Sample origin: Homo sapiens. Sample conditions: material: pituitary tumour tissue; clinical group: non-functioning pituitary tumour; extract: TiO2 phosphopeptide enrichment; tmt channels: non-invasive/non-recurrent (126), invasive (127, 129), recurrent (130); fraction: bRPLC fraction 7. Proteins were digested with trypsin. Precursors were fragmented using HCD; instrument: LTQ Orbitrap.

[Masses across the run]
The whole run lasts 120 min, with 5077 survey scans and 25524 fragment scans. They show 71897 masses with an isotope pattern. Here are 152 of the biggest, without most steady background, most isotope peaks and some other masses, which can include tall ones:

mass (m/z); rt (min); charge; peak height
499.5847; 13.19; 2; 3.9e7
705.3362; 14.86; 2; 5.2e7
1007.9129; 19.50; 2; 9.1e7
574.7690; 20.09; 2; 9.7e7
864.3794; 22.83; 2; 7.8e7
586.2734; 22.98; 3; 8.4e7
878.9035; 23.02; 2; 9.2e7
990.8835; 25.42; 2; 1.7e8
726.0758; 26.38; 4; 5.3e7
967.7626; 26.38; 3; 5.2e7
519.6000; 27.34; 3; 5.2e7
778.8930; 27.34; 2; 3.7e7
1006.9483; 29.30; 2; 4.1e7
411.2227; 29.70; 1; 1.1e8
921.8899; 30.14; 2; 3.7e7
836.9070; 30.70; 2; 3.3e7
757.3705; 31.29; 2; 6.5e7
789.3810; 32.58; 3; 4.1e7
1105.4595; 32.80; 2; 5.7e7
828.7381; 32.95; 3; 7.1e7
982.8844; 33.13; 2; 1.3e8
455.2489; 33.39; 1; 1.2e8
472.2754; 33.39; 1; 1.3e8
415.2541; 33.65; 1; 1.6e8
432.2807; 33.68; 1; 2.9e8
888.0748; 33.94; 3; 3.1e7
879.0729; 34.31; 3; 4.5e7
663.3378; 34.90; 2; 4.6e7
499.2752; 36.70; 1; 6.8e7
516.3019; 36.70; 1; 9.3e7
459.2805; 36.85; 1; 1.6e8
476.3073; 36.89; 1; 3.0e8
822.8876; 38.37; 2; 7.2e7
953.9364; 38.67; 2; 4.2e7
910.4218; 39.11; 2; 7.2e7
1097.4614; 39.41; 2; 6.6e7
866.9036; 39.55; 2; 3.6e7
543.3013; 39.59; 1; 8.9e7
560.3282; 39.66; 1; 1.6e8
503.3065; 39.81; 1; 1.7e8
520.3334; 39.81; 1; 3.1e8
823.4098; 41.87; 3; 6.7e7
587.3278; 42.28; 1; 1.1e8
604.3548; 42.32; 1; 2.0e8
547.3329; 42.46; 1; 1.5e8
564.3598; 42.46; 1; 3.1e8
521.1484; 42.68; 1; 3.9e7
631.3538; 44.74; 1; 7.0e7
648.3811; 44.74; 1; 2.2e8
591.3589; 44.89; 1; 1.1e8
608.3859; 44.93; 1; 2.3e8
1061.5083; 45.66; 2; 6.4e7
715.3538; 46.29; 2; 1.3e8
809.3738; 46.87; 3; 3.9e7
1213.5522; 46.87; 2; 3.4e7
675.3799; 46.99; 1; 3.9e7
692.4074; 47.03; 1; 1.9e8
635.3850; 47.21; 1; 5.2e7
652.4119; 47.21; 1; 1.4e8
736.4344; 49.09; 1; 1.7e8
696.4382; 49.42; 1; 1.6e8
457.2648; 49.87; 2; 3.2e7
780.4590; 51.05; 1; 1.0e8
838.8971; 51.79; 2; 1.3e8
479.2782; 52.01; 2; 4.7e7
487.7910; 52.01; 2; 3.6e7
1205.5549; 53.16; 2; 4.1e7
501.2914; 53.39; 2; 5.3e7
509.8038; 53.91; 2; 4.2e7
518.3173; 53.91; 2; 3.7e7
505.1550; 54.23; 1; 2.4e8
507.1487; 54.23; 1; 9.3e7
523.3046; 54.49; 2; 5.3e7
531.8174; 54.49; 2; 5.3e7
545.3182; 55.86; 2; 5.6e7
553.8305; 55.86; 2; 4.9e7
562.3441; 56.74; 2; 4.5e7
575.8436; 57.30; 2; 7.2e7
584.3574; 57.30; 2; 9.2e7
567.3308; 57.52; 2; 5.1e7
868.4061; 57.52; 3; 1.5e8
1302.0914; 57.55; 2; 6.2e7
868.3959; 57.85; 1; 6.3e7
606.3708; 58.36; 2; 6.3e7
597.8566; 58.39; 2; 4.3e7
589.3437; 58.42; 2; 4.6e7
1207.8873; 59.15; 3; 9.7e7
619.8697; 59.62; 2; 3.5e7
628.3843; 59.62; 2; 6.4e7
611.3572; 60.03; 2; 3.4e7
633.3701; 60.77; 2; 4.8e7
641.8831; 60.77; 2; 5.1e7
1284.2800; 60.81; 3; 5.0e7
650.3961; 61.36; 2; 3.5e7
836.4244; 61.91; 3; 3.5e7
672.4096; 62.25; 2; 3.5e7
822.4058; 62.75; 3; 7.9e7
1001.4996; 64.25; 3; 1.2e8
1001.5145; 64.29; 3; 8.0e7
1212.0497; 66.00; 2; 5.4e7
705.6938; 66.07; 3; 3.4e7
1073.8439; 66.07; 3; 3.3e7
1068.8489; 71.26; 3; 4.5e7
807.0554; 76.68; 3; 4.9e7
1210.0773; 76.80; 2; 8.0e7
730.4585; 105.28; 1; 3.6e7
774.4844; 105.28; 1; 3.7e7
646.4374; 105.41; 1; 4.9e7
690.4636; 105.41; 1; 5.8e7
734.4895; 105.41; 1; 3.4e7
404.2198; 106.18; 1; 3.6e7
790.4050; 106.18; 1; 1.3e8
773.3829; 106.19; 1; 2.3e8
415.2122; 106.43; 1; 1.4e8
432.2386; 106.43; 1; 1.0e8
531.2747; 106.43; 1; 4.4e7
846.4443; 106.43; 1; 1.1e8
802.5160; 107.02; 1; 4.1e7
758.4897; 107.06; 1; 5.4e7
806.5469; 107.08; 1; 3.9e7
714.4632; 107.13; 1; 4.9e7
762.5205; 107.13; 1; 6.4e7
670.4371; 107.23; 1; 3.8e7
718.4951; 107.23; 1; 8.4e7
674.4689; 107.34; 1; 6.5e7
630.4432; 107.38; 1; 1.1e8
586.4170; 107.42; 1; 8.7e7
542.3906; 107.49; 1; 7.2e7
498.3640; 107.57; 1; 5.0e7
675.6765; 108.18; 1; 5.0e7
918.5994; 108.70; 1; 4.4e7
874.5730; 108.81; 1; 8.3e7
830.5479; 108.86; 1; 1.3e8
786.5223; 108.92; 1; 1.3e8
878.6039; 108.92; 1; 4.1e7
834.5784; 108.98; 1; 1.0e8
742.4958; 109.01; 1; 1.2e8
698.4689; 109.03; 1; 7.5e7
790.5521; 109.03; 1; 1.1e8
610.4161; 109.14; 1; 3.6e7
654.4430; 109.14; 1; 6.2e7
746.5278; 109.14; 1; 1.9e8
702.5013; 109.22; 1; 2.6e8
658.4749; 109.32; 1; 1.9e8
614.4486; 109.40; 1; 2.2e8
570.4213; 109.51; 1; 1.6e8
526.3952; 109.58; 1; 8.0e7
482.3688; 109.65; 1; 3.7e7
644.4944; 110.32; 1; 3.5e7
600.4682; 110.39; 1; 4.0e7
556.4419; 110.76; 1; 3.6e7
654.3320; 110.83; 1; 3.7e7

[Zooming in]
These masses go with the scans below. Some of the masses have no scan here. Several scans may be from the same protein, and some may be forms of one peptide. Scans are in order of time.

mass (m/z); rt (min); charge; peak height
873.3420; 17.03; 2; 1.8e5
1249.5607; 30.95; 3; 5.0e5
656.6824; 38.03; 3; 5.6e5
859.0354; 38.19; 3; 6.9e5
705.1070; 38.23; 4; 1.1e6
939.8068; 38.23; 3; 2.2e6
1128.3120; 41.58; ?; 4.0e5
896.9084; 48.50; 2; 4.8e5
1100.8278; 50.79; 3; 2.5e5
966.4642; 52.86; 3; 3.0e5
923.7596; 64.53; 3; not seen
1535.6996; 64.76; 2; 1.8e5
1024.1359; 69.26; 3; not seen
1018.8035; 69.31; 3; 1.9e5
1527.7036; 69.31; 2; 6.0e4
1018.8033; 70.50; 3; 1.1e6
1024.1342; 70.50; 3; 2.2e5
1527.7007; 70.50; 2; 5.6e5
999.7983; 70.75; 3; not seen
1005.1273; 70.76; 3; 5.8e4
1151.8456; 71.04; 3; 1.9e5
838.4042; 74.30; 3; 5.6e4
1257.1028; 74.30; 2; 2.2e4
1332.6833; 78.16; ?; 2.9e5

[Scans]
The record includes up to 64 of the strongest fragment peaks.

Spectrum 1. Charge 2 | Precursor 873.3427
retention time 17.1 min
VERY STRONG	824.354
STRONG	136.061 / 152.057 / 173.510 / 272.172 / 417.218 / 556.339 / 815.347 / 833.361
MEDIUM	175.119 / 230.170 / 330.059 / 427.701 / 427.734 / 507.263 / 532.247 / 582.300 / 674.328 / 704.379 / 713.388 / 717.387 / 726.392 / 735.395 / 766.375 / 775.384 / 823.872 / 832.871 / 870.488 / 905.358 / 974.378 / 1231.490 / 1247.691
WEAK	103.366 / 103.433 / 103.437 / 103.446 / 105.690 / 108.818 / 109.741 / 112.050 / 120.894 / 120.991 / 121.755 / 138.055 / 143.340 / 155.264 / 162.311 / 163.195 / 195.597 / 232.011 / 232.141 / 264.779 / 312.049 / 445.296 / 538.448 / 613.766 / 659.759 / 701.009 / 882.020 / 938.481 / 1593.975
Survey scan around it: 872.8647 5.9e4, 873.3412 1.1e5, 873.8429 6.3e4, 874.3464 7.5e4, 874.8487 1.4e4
Suggested sequence: [TMT6plex]-AGNSDS[Phospho]EEDDANGR
Chance of being right: 90%
Could also be: none in contention
Ions assigned:
- 175.119: y1+
- 230.170: whole tag
- 232.141: y2+
- 417.218: y4+
- 532.247: y5+
- 674.328: b5+
- 824.354: p-H3PO4++
- 905.358: y8+
- 974.378: y9-H3PO4+
- 1231.490: b10-H3PO4+

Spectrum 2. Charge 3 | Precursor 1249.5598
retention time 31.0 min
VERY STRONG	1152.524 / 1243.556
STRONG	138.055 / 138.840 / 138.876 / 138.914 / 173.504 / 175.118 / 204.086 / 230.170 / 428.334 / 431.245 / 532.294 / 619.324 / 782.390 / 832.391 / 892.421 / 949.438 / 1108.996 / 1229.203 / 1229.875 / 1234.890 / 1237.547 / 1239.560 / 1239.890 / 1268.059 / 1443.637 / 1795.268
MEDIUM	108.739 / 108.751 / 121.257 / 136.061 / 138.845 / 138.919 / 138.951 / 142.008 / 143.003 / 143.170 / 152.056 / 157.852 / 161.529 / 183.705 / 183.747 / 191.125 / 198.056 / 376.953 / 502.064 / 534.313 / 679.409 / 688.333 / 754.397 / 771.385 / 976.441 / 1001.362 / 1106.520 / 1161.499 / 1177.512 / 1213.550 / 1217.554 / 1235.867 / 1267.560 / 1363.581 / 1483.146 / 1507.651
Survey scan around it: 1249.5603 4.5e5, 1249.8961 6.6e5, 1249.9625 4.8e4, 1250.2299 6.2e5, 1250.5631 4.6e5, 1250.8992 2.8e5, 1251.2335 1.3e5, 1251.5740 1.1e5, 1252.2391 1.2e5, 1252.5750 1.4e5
Suggested sequence: [TMT6plex]-GGSTSYGTGSETESPRNPSSAGSWNSGSSGPGSTGNR
Chance of being right: 90%
Could also be: none in contention
Ions assigned:
- 175.118: y1+
- 230.170: whole tag
- 431.245: b3+
- 532.294: b4+
- 619.324: b5+
- 688.333: y7+
- 754.397: a6+
- 782.390: b6+
- 832.391: y9+
- 892.421: b16++
- 949.438: b17++
- 976.441: y11+
- 1108.996: y23++
- 1152.524: y24++
- 1177.512: y13+
- 1213.550: b11+
- 1243.556: p-H2O+++
- 1267.560: y26++
- 1268.059: y26++ isotope
- 1363.581: y14+
- 1443.637: b13+
- 1483.146: y31++
- 1507.651: y16+

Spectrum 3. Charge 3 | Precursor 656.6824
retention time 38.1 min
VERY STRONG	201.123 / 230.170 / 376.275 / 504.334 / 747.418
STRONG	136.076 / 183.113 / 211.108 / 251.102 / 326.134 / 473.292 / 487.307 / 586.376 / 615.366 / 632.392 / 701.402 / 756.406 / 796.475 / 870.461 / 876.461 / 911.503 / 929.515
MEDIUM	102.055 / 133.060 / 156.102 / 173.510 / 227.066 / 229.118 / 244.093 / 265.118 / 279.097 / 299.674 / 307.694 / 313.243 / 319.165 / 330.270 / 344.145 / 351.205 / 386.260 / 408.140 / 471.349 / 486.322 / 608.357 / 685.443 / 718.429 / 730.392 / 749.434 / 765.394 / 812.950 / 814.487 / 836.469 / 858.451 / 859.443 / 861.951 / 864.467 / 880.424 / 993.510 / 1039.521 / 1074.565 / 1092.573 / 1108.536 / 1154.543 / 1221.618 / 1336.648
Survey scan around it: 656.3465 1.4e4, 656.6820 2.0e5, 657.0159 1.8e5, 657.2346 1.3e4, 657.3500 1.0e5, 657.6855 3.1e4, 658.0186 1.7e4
Suggested sequence: EVDLK[TMT6plex]DYEDQQK[TMT6plex]
Chance of being right: 99%
Could also be: none in contention
Ions assigned:
- 102.055: a1+
- 136.076: Imm-Y
- 201.123: a2+
- 211.108: b2-H2O+
- 229.118: b2+
- 230.170: whole tag
- 244.093: int. DQ
- 251.102: int. DY-CO
- 279.097: int. DY
- 326.134: b3-H2O+
- 344.145: b3+
- 376.275: y1+
- 408.140: int. DYE
- 471.349: int. LK[TMT6plex]
- 473.292: int. K[TMT6plex]D
- 486.322: y2-H2O+
- 487.307: y2-NH3+
- 504.334: y2+
- 586.376: int. DLK[TMT6plex]
- 615.366: y3-NH3+
- 632.392: y3+
- 685.443: int. VDLK[TMT6plex]
- 701.402: int. DLK[TMT6plex]D
- 730.392: y4-NH3+
- 747.418: y4+
- 749.434: int. LK[TMT6plex]DY
- 756.406: y8++
- 765.394: int. K[TMT6plex]DYE
- 796.475: b5-H2O+
- 812.950: y9++
- 814.487: b5+
- 858.451: y5-H2O+
- 859.443: y5-NH3+
- 861.951: y10-NH3++
- 870.461: y10++
- 876.461: y5+
- 911.503: b6-H2O+
- 929.515: b6+
- 1039.521: y6+
- 1074.565: b7-H2O+
- 1092.573: b7+
- 1154.543: y7+
- 1221.618: b8+
- 1336.648: b9+

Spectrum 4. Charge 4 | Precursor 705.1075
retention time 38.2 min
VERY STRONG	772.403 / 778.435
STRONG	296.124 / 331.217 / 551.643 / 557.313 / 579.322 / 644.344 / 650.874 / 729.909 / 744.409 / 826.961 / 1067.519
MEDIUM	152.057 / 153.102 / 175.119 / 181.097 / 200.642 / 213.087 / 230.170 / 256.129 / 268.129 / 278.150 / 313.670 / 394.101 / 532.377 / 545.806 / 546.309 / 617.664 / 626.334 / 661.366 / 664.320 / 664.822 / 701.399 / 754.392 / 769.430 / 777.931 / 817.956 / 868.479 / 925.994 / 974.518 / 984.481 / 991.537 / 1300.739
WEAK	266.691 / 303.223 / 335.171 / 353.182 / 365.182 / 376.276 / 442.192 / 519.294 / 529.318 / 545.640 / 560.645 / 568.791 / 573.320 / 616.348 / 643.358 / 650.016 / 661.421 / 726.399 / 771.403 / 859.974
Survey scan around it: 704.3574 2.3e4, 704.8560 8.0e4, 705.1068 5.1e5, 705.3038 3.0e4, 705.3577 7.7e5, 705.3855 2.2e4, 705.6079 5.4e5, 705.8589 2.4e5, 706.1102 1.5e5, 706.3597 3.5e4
Suggested sequence: [TMT6plex]-TPESQPDT[Phospho]PPGTPLVSQDEK[TMT6plex]R
Chance of being right: 99%
Could also be: none in contention
Ions assigned:
- 175.119: y1+
- 213.087: int. PD
- 230.170: whole tag
- 256.129: int. PGT
- 266.691: y2++
- 303.223: a1+
- 331.217: b1+
- 353.182: int. PPGT
- 394.101: int. PDT[Phospho]
- 442.192: int. PESQ
- 519.294: y12+++
- 529.318: a3+
- 532.377: y2+
- 545.806: y7++
- 546.309: y7++ isotope
- 551.643: y13+++
- 557.313: b3+
- 616.348: a4+
- 626.334: b4-H2O+
- 644.344: b4+
- 650.874: y9++
- 661.421: y3+
- 701.399: y10++
- 729.909: y11++
- 744.409: a5+
- 754.392: b5-H2O+
- 769.430: y12-H2O++
- 772.403: b5+
- 778.435: y12++
- 817.956: y13-H2O++
- 826.961: y13++
- 868.479: y14-H3PO4++
- 925.994: y15-H3PO4++
- 974.518: y6-NH3+
- 984.481: b7+
- 991.537: y6+
- 1067.519: b8-H3PO4+
- 1300.739: y9+

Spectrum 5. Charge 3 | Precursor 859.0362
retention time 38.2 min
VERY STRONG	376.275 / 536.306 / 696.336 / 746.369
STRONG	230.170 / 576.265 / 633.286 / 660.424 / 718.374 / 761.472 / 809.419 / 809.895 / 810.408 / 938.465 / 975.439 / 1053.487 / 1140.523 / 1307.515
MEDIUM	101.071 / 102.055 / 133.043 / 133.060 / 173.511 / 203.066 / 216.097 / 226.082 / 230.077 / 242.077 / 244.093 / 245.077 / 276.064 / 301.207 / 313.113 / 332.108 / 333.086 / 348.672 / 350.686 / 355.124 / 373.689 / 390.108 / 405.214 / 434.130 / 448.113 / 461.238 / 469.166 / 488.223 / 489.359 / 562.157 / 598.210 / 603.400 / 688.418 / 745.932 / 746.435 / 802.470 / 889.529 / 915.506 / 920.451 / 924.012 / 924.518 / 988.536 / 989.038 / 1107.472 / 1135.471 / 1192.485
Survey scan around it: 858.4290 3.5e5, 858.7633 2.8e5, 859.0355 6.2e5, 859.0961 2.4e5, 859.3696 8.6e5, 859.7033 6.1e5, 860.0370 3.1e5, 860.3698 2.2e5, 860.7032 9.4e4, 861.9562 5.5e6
Suggested sequence: [TMT6plex]-AC[Carbamidomethyl]DGINDC[Carbamidomethyl]GDQSDELC[Carbamidomethyl]C[Carbamidomethyl]K[TMT6plex]
Chance of being right: 99%
Could also be: none in contention
Ions assigned:
- 101.071: Imm-Q
- 102.055: Imm-E
- 133.043: Imm-C(cam)
- 203.066: int. SD
- 216.097: int. QS
- 230.077: int. ND
- 230.170: whole tag
- 244.093: int. DQ
- 245.077: int. DE
- 276.064: int. C[Carbamidomethyl]D
- 301.207: b1+
- 332.108: int. SDE
- 333.086: int. C[Carbamidomethyl]DG
- 348.672: y3++
- 376.275: y1+
- 390.108: int. NDC[Carbamidomethyl]
- 405.214: y4++
- 448.113: int. DC[Carbamidomethyl]GD
- 461.238: b2+
- 536.306: y2+
- 576.265: b3+
- 633.286: b4+
- 696.336: y3+
- 718.374: a5+
- 746.369: b5+
- 809.419: y4+
- 920.451: y5-H2O+
- 938.465: y5+
- 975.439: b7+
- 1053.487: y6+
- 1107.472: a8+
- 1135.471: b8+
- 1140.523: y7+
- 1192.485: b9+
- 1307.515: b10+

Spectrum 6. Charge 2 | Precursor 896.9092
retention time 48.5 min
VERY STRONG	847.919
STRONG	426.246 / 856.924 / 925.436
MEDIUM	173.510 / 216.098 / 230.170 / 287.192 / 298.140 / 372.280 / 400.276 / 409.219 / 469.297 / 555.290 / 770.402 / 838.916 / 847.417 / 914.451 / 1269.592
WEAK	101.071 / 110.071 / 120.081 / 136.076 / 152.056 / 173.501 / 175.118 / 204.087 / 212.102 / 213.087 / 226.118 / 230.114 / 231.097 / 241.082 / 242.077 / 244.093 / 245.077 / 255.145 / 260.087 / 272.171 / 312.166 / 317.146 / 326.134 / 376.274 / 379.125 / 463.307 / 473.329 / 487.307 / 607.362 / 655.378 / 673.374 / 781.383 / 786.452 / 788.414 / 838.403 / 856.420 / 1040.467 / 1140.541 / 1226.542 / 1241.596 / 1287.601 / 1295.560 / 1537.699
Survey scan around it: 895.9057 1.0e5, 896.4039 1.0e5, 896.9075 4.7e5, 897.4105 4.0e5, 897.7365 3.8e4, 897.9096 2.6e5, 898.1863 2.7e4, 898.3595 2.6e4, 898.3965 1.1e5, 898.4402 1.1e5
Suggested sequence: [TMT6plex]-GLS[Phospho]WDSGPEEPGPR
Chance of being right: 99%
Could also be: none in contention
Ions assigned:
- 175.118: y1+
- 230.170: whole tag
- 242.077: int. DSG-H2O
- 255.145: y2-NH3+
- 260.087: int. DSG
- 272.171: y2+
- 287.192: b1+
- 312.166: y3-NH3+
- 372.280: a2+
- 400.276: b2+
- 409.219: y4-NH3+
- 426.246: y4+
- 469.297: b3-H3PO4+
- 555.290: y5+
- 655.378: b4-H3PO4+
- 770.402: b5-H3PO4+
- 781.383: y7+
- 838.403: y8+
- 847.919: p-H3PO4++
- 914.451: b7-H3PO4+
- 925.436: y9+
- 1040.467: y10+
- 1140.541: b9-H3PO4+
- 1226.542: y11+
- 1269.592: b10-H3PO4+
- 1295.560: y12-H3PO4+

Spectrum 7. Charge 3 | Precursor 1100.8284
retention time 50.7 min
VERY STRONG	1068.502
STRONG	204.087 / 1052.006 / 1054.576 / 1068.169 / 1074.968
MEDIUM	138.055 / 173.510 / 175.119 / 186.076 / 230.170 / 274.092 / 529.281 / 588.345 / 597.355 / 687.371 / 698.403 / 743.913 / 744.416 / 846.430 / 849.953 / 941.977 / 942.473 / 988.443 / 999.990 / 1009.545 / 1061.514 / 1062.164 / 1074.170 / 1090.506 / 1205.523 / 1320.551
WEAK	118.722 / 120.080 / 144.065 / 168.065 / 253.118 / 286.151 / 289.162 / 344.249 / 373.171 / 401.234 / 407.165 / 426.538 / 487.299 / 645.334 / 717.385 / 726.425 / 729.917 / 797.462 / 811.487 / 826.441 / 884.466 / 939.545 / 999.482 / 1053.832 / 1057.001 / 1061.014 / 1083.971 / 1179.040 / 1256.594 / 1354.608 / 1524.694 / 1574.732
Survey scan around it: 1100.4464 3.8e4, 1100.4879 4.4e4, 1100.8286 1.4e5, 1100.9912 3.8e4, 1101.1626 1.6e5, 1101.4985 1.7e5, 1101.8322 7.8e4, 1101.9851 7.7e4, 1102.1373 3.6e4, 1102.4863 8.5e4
Suggested sequence: [TMT6plex]-GGGPVTLQDYRLPDS[Phospho]DDDEDEETAIQR
Chance of being right: 99%
Could also be: none in contention
Ions assigned:
- 175.119: y1+
- 230.170: whole tag
- 286.151: y2-NH3+
- 401.234: b3+
- 487.299: y4+
- 588.345: y5+
- 597.355: b5+
- 687.371: b11++
- 698.403: b6+
- 717.385: y6+
- 743.913: b12++
- 744.416: b12++ isotope
- 811.487: b7+
- 846.430: y7+
- 849.953: b14++
- 884.466: b15-H3PO4++
- 939.545: b8+
- 941.977: b16-H3PO4++
- 942.473: b16-H3PO4++ isotope
- 999.482: b17-H3PO4++
- 1054.576: b9+
- 1057.001: b18-H3PO4++
- 1068.169: p-H3PO4+++
- 1068.502: p-H3PO4+++ isotope
- 1074.968: y18-H3PO4++
- 1090.506: y9+
- 1179.040: b20-H3PO4++
- 1205.523: y10+
- 1320.551: y11+

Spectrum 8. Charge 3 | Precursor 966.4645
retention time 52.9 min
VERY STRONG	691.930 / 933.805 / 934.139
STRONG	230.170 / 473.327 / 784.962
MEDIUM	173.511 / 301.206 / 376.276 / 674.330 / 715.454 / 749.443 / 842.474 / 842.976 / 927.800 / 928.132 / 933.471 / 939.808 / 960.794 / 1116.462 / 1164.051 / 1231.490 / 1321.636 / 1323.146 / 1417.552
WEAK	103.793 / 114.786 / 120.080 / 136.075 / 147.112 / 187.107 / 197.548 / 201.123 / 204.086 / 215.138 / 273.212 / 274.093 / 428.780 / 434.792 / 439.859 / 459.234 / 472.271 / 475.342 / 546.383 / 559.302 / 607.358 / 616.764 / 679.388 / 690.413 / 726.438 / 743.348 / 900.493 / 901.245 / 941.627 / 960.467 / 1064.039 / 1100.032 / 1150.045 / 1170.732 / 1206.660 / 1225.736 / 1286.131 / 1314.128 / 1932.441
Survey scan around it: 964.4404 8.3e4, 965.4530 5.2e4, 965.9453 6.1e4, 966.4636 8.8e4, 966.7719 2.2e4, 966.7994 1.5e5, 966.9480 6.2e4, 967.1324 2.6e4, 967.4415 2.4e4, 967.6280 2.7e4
Suggested sequence: [TMT6plex]-AGNSDS[Phospho]EEDDAN[Deamidated]GRVELILEPK[TMT6plex]
Chance of being right: 90%
Could also be: none in contention
Ions assigned:
- 230.170: whole tag
- 273.212: a1+
- 301.206: b1+
- 376.276: y1+
- 472.271: b3+
- 473.327: y2+
- 559.302: b4+
- 674.330: b5+
- 691.930: y10++
- 715.454: y4+
- 743.348: b6-H3PO4+
- 749.443: y11++
- 784.962: y12++
- 842.474: y13++
- 842.976: y13++ isotope
- 933.805: p-H3PO4+++
- 934.139: p-H3PO4+++ isotope
- 941.627: y6+
- 960.467: p-H2O+++
- 960.794: p-NH3+++
- 1116.462: b9-H3PO4+
- 1164.051: b20-H3PO4++
- 1231.490: b10-H3PO4+
- 1417.552: b12-H3PO4+

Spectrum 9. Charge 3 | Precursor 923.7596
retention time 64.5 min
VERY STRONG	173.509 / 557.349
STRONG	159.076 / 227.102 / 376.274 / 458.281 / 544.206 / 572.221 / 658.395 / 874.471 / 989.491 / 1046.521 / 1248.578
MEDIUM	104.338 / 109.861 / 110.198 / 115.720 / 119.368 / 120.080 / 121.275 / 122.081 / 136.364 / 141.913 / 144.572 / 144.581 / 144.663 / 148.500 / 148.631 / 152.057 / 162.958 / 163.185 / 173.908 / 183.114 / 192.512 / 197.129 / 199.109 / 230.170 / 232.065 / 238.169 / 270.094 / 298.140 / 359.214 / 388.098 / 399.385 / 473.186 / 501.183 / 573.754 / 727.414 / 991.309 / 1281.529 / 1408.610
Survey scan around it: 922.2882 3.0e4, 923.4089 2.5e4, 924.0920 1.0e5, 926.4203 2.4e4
Suggested sequence: [TMT6plex]-EVVTSEDGSDC[Carbamidomethyl]PEAMDLGTLSGIGT
Chance of being right: 90%
Could also be: none in contention
Ions assigned:
- 159.076: y2-H2O+
- 230.170: whole tag
- 298.140: int. PEA
- 359.214: b1+
- 458.281: b2+
- 544.206: int. PEAMD
- 557.349: b3+
- 658.395: b4+
- 727.414: b5-H2O+
- 874.471: b6+
- 989.491: b7+
- 1046.521: b8+
- 1248.578: b10+
- 1408.610: b11+

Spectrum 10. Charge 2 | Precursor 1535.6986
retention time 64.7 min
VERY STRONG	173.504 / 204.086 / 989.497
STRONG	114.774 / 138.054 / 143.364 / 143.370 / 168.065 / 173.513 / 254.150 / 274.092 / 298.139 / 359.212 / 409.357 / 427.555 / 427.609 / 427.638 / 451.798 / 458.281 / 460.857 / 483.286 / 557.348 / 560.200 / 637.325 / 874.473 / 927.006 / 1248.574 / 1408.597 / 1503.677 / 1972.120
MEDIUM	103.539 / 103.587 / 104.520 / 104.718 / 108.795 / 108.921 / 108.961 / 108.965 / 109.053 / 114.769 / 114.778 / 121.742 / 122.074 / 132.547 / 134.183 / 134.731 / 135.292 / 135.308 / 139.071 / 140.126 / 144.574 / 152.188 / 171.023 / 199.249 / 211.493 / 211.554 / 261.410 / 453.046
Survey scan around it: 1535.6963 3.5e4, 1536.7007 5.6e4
Compared with scan 9, this peptide measures about 301.13 Da heavier. The peaks in common include that scan's b1+, b2+, b3+, b6+, b7+, b10+ and b11+.
Suggested sequence: [TMT6plex]-EVVTSEDGSDC[Carbamidomethyl]PEAM[Oxidation]DLGTLSGIGTLDG
Chance of being right: 75%
Could also be: [TMT6plex]-EVVTSEDGSDC[Carbamidomethyl]P[Oxidation]EAMDLGTLSGIGTLDG [15%]
These differ only in where the modification sits.
Ions assigned (top candidate):
- 359.212: b1+
- 458.281: b2+
- 557.348: b3+
- 874.473: b6+
- 989.497: b7+
- 1248.574: b10+
- 1408.597: b11+

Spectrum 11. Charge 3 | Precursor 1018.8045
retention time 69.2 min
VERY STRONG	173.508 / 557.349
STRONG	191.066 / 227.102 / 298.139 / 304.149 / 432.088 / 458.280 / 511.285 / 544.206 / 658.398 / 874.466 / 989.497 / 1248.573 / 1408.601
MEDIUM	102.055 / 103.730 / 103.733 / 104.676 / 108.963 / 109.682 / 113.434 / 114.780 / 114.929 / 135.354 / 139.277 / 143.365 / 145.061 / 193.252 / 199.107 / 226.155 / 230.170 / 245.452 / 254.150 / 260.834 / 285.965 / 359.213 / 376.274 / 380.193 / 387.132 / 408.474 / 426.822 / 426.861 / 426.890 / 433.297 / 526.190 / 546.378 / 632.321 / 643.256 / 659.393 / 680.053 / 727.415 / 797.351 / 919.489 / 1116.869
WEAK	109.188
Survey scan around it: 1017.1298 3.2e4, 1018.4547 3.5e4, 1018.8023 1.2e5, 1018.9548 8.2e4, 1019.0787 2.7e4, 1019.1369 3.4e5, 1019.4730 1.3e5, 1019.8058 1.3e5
Against scan 9, this peptide measures about 285.13 Da heavier. The peaks in common include that scan's b1+, b2+, b3+, b4+, b6+, b7+, b10+ and b11+.
Suggested sequence: [TMT6plex]-EVVTSEDGSDC[Carbamidomethyl]PEAMDLGTLSGIGTLDG
Chance of being right: 90%
Could also be: none in contention
Ions assigned:
- 102.055: Imm-E
- 145.061: int. GS
- 191.066: y2+
- 199.107: int. PE-CO
- 227.102: int. PE
- 230.170: whole tag
- 298.139: int. PEA
- 304.149: y3+
- 359.213: b1+
- 387.132: int. C[Carbamidomethyl]PE
- 458.280: b2+
- 544.206: int. PEAMD
- 557.349: b3+
- 632.321: y7+
- 658.398: b4+
- 727.415: b5-H2O+
- 874.466: b6+
- 989.497: b7+
- 1248.573: b10+
- 1408.601: b11+

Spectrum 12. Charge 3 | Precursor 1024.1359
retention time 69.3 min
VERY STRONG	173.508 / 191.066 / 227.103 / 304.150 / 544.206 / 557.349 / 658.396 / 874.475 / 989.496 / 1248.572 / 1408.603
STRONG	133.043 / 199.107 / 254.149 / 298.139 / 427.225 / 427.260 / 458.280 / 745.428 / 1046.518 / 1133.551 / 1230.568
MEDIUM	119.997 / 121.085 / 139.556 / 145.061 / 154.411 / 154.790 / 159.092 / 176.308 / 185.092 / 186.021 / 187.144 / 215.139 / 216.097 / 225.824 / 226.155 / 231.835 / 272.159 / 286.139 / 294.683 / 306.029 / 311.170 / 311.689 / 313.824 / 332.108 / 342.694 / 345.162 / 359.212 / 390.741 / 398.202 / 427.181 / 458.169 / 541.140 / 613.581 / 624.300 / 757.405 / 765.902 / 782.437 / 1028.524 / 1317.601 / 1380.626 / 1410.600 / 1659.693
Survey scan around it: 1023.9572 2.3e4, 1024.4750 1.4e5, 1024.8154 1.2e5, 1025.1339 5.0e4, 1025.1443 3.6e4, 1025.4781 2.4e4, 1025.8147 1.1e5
Compared with scan 11, the neutral mass is about 15.99 Da heavier. Recurring here: scan 11's b3+, b4+, b6+, b7+, b10+, b11+, y2+ and y3+.
Suggested sequence: [TMT6plex]-EVVTSEDGSDC[Carbamidomethyl]PEAM[Oxidation]DLGTLSGIGTLDG
Chance of being right: 70%
Could also be: [TMT6plex]-EVVTSEDGSDC[Carbamidomethyl]P[Oxidation]EAMDLGTLSGIGTLDG [20%]
These differ only in where the modification sits.
Ions assigned (top candidate):
- 133.043: Imm-C(cam)
- 145.061: int. GS
- 187.144: int. TL-CO
- 191.066: y2+
- 199.107: int. PE-CO
- 215.139: int. TL
- 227.103: int. PE
- 254.149: int. LGT-H2O
- 272.159: int. LGT
- 286.139: y3-H2O+
- 298.139: int. PEA
- 304.150: y3+
- 332.108: int. SED
- 359.212: b1+
- 458.169: int. C[Carbamidomethyl]PEA
- 458.280: b2+
- 557.349: b3+
- 658.396: b4+
- 745.428: b5+
- 874.475: b6+
- 989.496: b7+
- 1046.518: b8+
- 1133.551: b9+
- 1230.568: b10-H2O+
- 1248.572: b10+
- 1408.603: b11+

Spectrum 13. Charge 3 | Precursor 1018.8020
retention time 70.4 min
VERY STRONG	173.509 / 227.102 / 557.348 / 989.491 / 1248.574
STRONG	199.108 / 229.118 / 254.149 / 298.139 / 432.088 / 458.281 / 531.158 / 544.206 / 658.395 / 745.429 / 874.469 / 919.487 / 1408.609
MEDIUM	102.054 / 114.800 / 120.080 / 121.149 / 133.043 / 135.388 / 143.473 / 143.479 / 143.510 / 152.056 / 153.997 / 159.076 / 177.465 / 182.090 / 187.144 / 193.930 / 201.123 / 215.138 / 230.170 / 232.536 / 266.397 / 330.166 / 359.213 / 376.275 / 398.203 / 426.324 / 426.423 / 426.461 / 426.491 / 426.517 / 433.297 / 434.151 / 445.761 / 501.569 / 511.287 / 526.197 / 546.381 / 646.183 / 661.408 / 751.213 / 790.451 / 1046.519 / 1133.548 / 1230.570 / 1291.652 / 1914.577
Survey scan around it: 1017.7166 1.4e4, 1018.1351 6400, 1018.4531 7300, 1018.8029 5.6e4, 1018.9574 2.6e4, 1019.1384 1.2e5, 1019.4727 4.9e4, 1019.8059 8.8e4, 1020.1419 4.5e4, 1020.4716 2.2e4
Same precursor as scan 11. Recurring here: scan 11's b1+, b2+, b3+, b4+, b6+, b7+, b10+ and b11+.
Suggested sequence: [TMT6plex]-EVVTSEDGSDC[Carbamidomethyl]PEAMDLGTLSGIGTLDG
Chance of being right: 90%
Could also be: none in contention
Ions assigned:
- 102.054: Imm-E
- 133.043: Imm-C(cam)
- 230.170: whole tag
- 298.139: int. PEA
- 330.166: int. TLD
- 359.213: b1+
- 458.281: b2+
- 544.206: int. PEAMD
- 557.348: b3+
- 658.395: b4+
- 745.429: b5+
- 874.469: b6+
- 989.491: b7+
- 1046.519: b8+
- 1133.548: b9+
- 1230.570: b10-H2O+
- 1248.574: b10+
- 1408.609: b11+

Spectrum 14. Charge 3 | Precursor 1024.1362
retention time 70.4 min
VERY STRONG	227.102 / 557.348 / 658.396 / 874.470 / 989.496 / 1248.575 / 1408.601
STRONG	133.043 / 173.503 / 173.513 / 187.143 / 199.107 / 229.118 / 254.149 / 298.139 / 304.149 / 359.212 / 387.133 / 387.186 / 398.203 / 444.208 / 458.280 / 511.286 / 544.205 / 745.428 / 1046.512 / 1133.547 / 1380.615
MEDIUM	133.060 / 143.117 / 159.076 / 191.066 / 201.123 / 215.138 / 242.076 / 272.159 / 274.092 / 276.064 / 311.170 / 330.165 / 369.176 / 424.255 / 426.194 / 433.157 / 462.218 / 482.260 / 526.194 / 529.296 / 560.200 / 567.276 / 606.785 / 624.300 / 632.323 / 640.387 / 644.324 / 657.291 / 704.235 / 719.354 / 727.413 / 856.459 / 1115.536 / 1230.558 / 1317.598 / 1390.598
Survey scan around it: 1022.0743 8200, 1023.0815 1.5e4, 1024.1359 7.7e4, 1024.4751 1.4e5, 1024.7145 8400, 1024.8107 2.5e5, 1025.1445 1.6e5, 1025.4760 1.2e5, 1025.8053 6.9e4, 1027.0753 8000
Against scan 11, the neutral mass is about 16.00 Da heavier. Recurring here: that scan's b4+, b6+, b7+, b10+, b11+, y2+, y3+ and y7+.
Suggested sequence: [TMT6plex]-EVVTSEDGSDC[Carbamidomethyl]PEAM[Oxidation]DLGTLSGIGTLDG
Chance of being right: 75%
Could also be: [TMT6plex]-EVVTSEDGSDC[Carbamidomethyl]P[Oxidation]EAMDLGTLSGIGTLDG [20%]
These differ only in where the modification sits.
Ions assigned (top candidate):
- 133.043: Imm-C(cam)
- 159.076: int. GT
- 187.143: int. TL-CO
- 191.066: y2+
- 199.107: int. PE-CO
- 201.123: int. VT
- 215.138: int. TL
- 227.102: int. PE
- 229.118: int. DL
- 254.149: int. LGT-H2O
- 272.159: int. LGT
- 276.064: int. DC[Carbamidomethyl]
- 298.139: int. PEA
- 304.149: y3+
- 330.165: int. TLD
- 359.212: b1+
- 387.133: int. C[Carbamidomethyl]PE
- 387.186: y4-H2O+
- 433.157: int. TSED
- 444.208: y5-H2O+
- 458.280: b2+
- 462.218: y5+
- 557.348: b3+
- 560.200: int. PEAM[Oxidation]D
- 632.323: y7+
- 640.387: b4-H2O+
- 658.396: b4+
- 719.354: y8+
- 727.413: b5-H2O+
- 745.428: b5+
- 856.459: b6-H2O+
- 874.470: b6+
- 989.496: b7+
- 1046.512: b8+
- 1115.536: b9-H2O+
- 1133.547: b9+
- 1230.558: b10-H2O+
- 1248.575: b10+
- 1380.615: a11+
- 1390.598: b11-H2O+
- 1408.601: b11+

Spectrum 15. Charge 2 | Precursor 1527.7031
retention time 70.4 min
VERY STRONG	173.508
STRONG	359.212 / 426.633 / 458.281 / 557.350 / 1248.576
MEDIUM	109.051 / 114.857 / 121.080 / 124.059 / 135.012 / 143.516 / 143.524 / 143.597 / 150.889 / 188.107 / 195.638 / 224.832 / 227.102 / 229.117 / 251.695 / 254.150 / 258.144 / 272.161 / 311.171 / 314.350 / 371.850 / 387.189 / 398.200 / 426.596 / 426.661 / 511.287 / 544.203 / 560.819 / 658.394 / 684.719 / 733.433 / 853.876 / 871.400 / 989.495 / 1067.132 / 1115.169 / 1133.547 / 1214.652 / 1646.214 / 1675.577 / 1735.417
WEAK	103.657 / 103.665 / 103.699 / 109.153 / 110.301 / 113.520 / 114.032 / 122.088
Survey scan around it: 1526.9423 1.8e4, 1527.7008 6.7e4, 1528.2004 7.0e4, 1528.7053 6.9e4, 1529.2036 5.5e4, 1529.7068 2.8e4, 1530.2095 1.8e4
The same neutral mass as scan 11, at another charge. The peaks in common include that scan's b1+, b2+, b3+, b4+, b7+ and b10+.
Suggested sequence: [TMT6plex]-EVVTSEDGSDC[Carbamidomethyl]PEAMDLGTLSGIGTLDG
Chance of being right: 90%
Could also be: none in contention
Ions assigned:
- 254.150: int. LGT-H2O
- 258.144: int. LSG
- 272.161: int. LGT
- 359.212: b1+
- 387.189: y4-H2O+
- 458.281: b2+
- 544.203: int. PEAMD
- 557.350: b3+
- 658.394: b4+
- 989.495: b7+
- 1133.547: b9+
- 1248.576: b10+

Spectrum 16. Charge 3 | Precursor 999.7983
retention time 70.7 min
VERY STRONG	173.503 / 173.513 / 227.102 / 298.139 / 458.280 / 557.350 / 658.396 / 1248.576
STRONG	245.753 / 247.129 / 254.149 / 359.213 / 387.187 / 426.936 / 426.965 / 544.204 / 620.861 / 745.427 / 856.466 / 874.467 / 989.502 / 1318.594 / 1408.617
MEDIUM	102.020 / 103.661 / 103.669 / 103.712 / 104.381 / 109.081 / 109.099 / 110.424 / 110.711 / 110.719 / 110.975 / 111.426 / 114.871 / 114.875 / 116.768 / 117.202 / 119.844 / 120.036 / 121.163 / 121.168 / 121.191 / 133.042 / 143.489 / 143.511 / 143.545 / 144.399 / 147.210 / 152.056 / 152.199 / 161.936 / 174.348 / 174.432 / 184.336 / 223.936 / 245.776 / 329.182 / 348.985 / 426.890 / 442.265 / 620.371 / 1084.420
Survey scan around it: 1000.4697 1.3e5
Compared with scan 13, the neutral mass is about 57.01 Da lighter. Shared peaks include scan 13's b2+, b3+, b4+, b5+, b6+, b7+, b10+ and b11+.
Suggested sequence: [TMT6plex]-EVVTSEDGSDC[Carbamidomethyl]PEAMDLGTLSGIGTLD
Chance of being right: 90%
Could also be: none in contention
Ions assigned:
- 133.042: Imm-C(cam)
- 247.129: y2+
- 298.139: int. PEA
- 329.182: int. GIGT
- 359.213: b1+
- 387.187: y4-H2O+
- 458.280: b2+
- 544.204: int. PEAMD
- 557.350: b3+
- 658.396: b4+
- 745.427: b5+
- 856.466: b6-H2O+
- 874.467: b6+
- 989.502: b7+
- 1248.576: b10+
- 1408.617: b11+

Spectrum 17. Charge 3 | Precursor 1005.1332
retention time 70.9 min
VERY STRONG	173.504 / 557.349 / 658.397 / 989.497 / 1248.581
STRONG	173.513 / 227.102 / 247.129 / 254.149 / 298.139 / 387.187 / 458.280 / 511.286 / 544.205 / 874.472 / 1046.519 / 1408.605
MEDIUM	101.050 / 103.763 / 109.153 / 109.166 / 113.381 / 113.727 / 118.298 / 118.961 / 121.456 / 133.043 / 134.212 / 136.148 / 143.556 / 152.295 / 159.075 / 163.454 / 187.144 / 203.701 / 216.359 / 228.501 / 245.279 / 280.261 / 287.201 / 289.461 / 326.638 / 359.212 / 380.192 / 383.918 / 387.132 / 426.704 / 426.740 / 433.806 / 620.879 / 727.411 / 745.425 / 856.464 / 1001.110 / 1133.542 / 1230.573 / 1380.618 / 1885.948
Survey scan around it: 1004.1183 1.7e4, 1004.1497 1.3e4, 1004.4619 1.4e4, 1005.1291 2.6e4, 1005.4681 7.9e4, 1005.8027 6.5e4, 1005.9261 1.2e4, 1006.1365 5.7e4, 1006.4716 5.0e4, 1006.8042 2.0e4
Relative to scan 16, this peptide measures about 16.00 Da heavier. Shared peaks include that scan's b3+, b4+, b5+, b6+, b7+, b10+, b11+ and y2+.
Suggested sequence: [TMT6plex]-EVVTSEDGSDC[Carbamidomethyl]PEAM[Oxidation]DLGTLSGIGTLD
Chance of being right: 70%
Could also be: [TMT6plex]-EVVTSEDGSDC[Carbamidomethyl]P[Oxidation]EAMDLGTLSGIGTLD [20%]
These differ only in where the modification sits.
Ions assigned (top candidate):
- 133.043: Imm-C(cam)
- 159.075: int. GT
- 227.102: int. PE
- 247.129: y2+
- 298.139: int. PEA
- 359.212: b1+
- 387.132: int. C[Carbamidomethyl]PE
- 387.187: y4-H2O+
- 458.280: b2+
- 557.349: b3+
- 658.397: b4+
- 727.411: b5-H2O+
- 745.425: b5+
- 856.464: b6-H2O+
- 874.472: b6+
- 989.497: b7+
- 1046.519: b8+
- 1133.542: b9+
- 1230.573: b10-H2O+
- 1248.581: b10+
- 1380.618: a11+
- 1408.605: b11+

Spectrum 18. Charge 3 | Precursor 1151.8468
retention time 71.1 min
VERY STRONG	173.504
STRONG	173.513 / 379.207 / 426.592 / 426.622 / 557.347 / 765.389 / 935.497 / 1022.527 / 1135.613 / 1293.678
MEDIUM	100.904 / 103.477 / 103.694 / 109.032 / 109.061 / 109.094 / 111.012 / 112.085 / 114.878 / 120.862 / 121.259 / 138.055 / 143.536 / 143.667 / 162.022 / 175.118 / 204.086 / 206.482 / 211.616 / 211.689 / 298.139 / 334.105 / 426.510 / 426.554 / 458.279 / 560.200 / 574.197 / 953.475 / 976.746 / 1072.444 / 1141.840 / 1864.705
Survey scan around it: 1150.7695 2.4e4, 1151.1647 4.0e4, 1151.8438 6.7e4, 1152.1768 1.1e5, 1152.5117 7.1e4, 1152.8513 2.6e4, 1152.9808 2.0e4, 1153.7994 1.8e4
Suggested sequence: [TMT6plex]-EVVTS[Phospho]EDGSDC[Carbamidomethyl]PEAM[Oxidation]DLGTLSGIGTLDGFR
Chance of being right: 55%
Could also be: [TMT6plex]-EVVT[Phospho]SEDGSDC[Carbamidomethyl]PEAM[Oxidation]DLGTLSGIGTLDGFR [25%]; [TMT6plex]-EVVTSEDGS[Phospho]DC[Carbamidomethyl]PEAM[Oxidation]DLGTLSGIGTLDGFR [10%]
These differ only in where the modification sits.
Ions assigned (top candidate):
- 175.118: y1+
- 298.139: int. PEA
- 334.105: int. AM[Oxidation]D
- 379.207: y3+
- 458.279: b2+
- 557.347: b3+
- 560.200: int. PEAM[Oxidation]D
- 765.389: y7+
- 935.497: y9+
- 1022.527: y10+
- 1135.613: y11+
- 1293.678: y13+

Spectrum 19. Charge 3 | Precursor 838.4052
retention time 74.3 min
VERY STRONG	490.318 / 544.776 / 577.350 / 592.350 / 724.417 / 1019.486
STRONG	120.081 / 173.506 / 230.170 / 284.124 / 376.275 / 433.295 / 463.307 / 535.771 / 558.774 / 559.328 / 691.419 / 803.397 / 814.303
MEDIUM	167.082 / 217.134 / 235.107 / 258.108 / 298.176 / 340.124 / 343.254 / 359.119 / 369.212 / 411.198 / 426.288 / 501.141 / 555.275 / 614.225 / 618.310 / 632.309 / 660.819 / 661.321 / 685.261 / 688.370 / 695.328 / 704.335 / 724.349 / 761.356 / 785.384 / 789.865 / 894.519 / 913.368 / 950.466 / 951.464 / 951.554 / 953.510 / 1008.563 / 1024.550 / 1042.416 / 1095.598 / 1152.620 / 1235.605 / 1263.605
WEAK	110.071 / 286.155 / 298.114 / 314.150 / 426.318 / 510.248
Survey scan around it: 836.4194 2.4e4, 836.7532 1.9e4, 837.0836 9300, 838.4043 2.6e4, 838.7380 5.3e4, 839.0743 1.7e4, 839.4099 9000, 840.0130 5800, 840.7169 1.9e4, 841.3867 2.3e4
Suggested sequence: [TMT6plex]-LTDEDFS[Phospho]PFGSGGGLFSGGK[TMT6plex]
Chance of being right: 99%
Could also be: none in contention
Ions assigned:
- 120.081: Imm-F
- 230.170: whole tag
- 235.107: int. FS
- 343.254: b1+
- 376.275: y1+
- 426.288: b2-H2O+
- 433.295: y2+
- 490.318: y3+
- 559.328: b3+
- 577.350: y4+
- 688.370: b4+
- 724.417: y5+
- 785.384: b5-H2O+
- 803.397: b5+
- 894.519: y7+
- 950.466: b6+
- 951.464: b6+ isotope
- 1008.563: y9+
- 1019.486: b7-H3PO4+
- 1095.598: y10+
- 1152.620: y11+
- 1263.605: b9-H3PO4+

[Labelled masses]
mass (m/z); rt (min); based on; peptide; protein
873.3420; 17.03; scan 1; [TMT6plex]-AGNSDS[Phospho]EEDDANGR; WASHC2A (or a close relative)
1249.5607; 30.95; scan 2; [TMT6plex]-GGSTSYGTGSETESPRNPSSAGSWNSGSSGPGSTGNR; FGA
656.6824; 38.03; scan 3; EVDLK[TMT6plex]DYEDQQK[TMT6plex]; FGA
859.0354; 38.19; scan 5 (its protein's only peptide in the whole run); [TMT6plex]-AC[Carbamidomethyl]DGINDC[Carbamidomethyl]GDQSDELC[Carbamidomethyl]C[Carbamidomethyl]K[TMT6plex]; CFI (rests on one peptide)
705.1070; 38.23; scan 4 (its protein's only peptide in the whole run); [TMT6plex]-TPESQPDT[Phospho]PPGTPLVSQDEK[TMT6plex]R; PNKP (rests on one peptide)
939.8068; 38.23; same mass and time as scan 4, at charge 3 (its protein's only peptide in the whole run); [TMT6plex]-TPESQPDT[Phospho]PPGTPLVSQDEK[TMT6plex]R; PNKP (rests on one peptide)
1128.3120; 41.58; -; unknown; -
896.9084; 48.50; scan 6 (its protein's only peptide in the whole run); [TMT6plex]-GLS[Phospho]WDSGPEEPGPR; IRAG1 (rests on one peptide)
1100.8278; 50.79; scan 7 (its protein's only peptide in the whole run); [TMT6plex]-GGGPVTLQDYRLPDS[Phospho]DDDEDEETAIQR; ZFYVE19 (rests on one peptide)
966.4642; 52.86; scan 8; [TMT6plex]-AGNSDS[Phospho]EEDDAN[Deamidated]GRVELILEPK[TMT6plex]; WASHC2A (or a close relative)
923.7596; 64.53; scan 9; [TMT6plex]-EVVTSEDGSDC[Carbamidomethyl]PEAMDLGTLSGIGT; FGA
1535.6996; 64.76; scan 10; [TMT6plex]-EVVTSEDGSDC[Carbamidomethyl]PEAM[Oxidation]DLGTLSGIGTLDG (site uncertain); FGA
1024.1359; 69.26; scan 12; [TMT6plex]-EVVTSEDGSDC[Carbamidomethyl]PEAM[Oxidation]DLGTLSGIGTLDG (site uncertain); FGA
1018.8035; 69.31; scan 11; [TMT6plex]-EVVTSEDGSDC[Carbamidomethyl]PEAMDLGTLSGIGTLDG; FGA
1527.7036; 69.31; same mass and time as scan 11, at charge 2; [TMT6plex]-EVVTSEDGSDC[Carbamidomethyl]PEAMDLGTLSGIGTLDG; FGA
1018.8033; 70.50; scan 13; [TMT6plex]-EVVTSEDGSDC[Carbamidomethyl]PEAMDLGTLSGIGTLDG; FGA
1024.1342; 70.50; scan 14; [TMT6plex]-EVVTSEDGSDC[Carbamidomethyl]PEAM[Oxidation]DLGTLSGIGTLDG (site uncertain); FGA
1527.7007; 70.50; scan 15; [TMT6plex]-EVVTSEDGSDC[Carbamidomethyl]PEAMDLGTLSGIGTLDG; FGA
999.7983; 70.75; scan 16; [TMT6plex]-EVVTSEDGSDC[Carbamidomethyl]PEAMDLGTLSGIGTLD; FGA
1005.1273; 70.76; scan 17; [TMT6plex]-EVVTSEDGSDC[Carbamidomethyl]PEAM[Oxidation]DLGTLSGIGTLD (site uncertain); FGA
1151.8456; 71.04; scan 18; [TMT6plex]-EVVTS[Phospho]EDGSDC[Carbamidomethyl]PEAM[Oxidation]DLGTLSGIGTLDGFR (site uncertain); FGA
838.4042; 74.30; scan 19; [TMT6plex]-LTDEDFS[Phospho]PFGSGGGLFSGGK[TMT6plex]; WASHC2A (or a close relative)
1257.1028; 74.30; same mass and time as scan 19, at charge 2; [TMT6plex]-LTDEDFS[Phospho]PFGSGGGLFSGGK[TMT6plex]; WASHC2A (or a close relative)
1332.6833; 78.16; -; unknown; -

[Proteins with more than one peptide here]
- Scans 1, 8 and 19: 3 peptides of WASH complex subunit 2A (WASHC2A, Q641Q2). These scans cover residues 155-176 and 346-365 of its 1341 residues. Each could also come from a close relative.
- Scans 2, 3, 9, 10, 11, 12, 13, 14, 15, 16, 17 and 18: 6 peptides of Fibrinogen alpha chain (FGA, P02671). These scans cover residues 191-202, 272-308 and 481-510 of its 866 residues.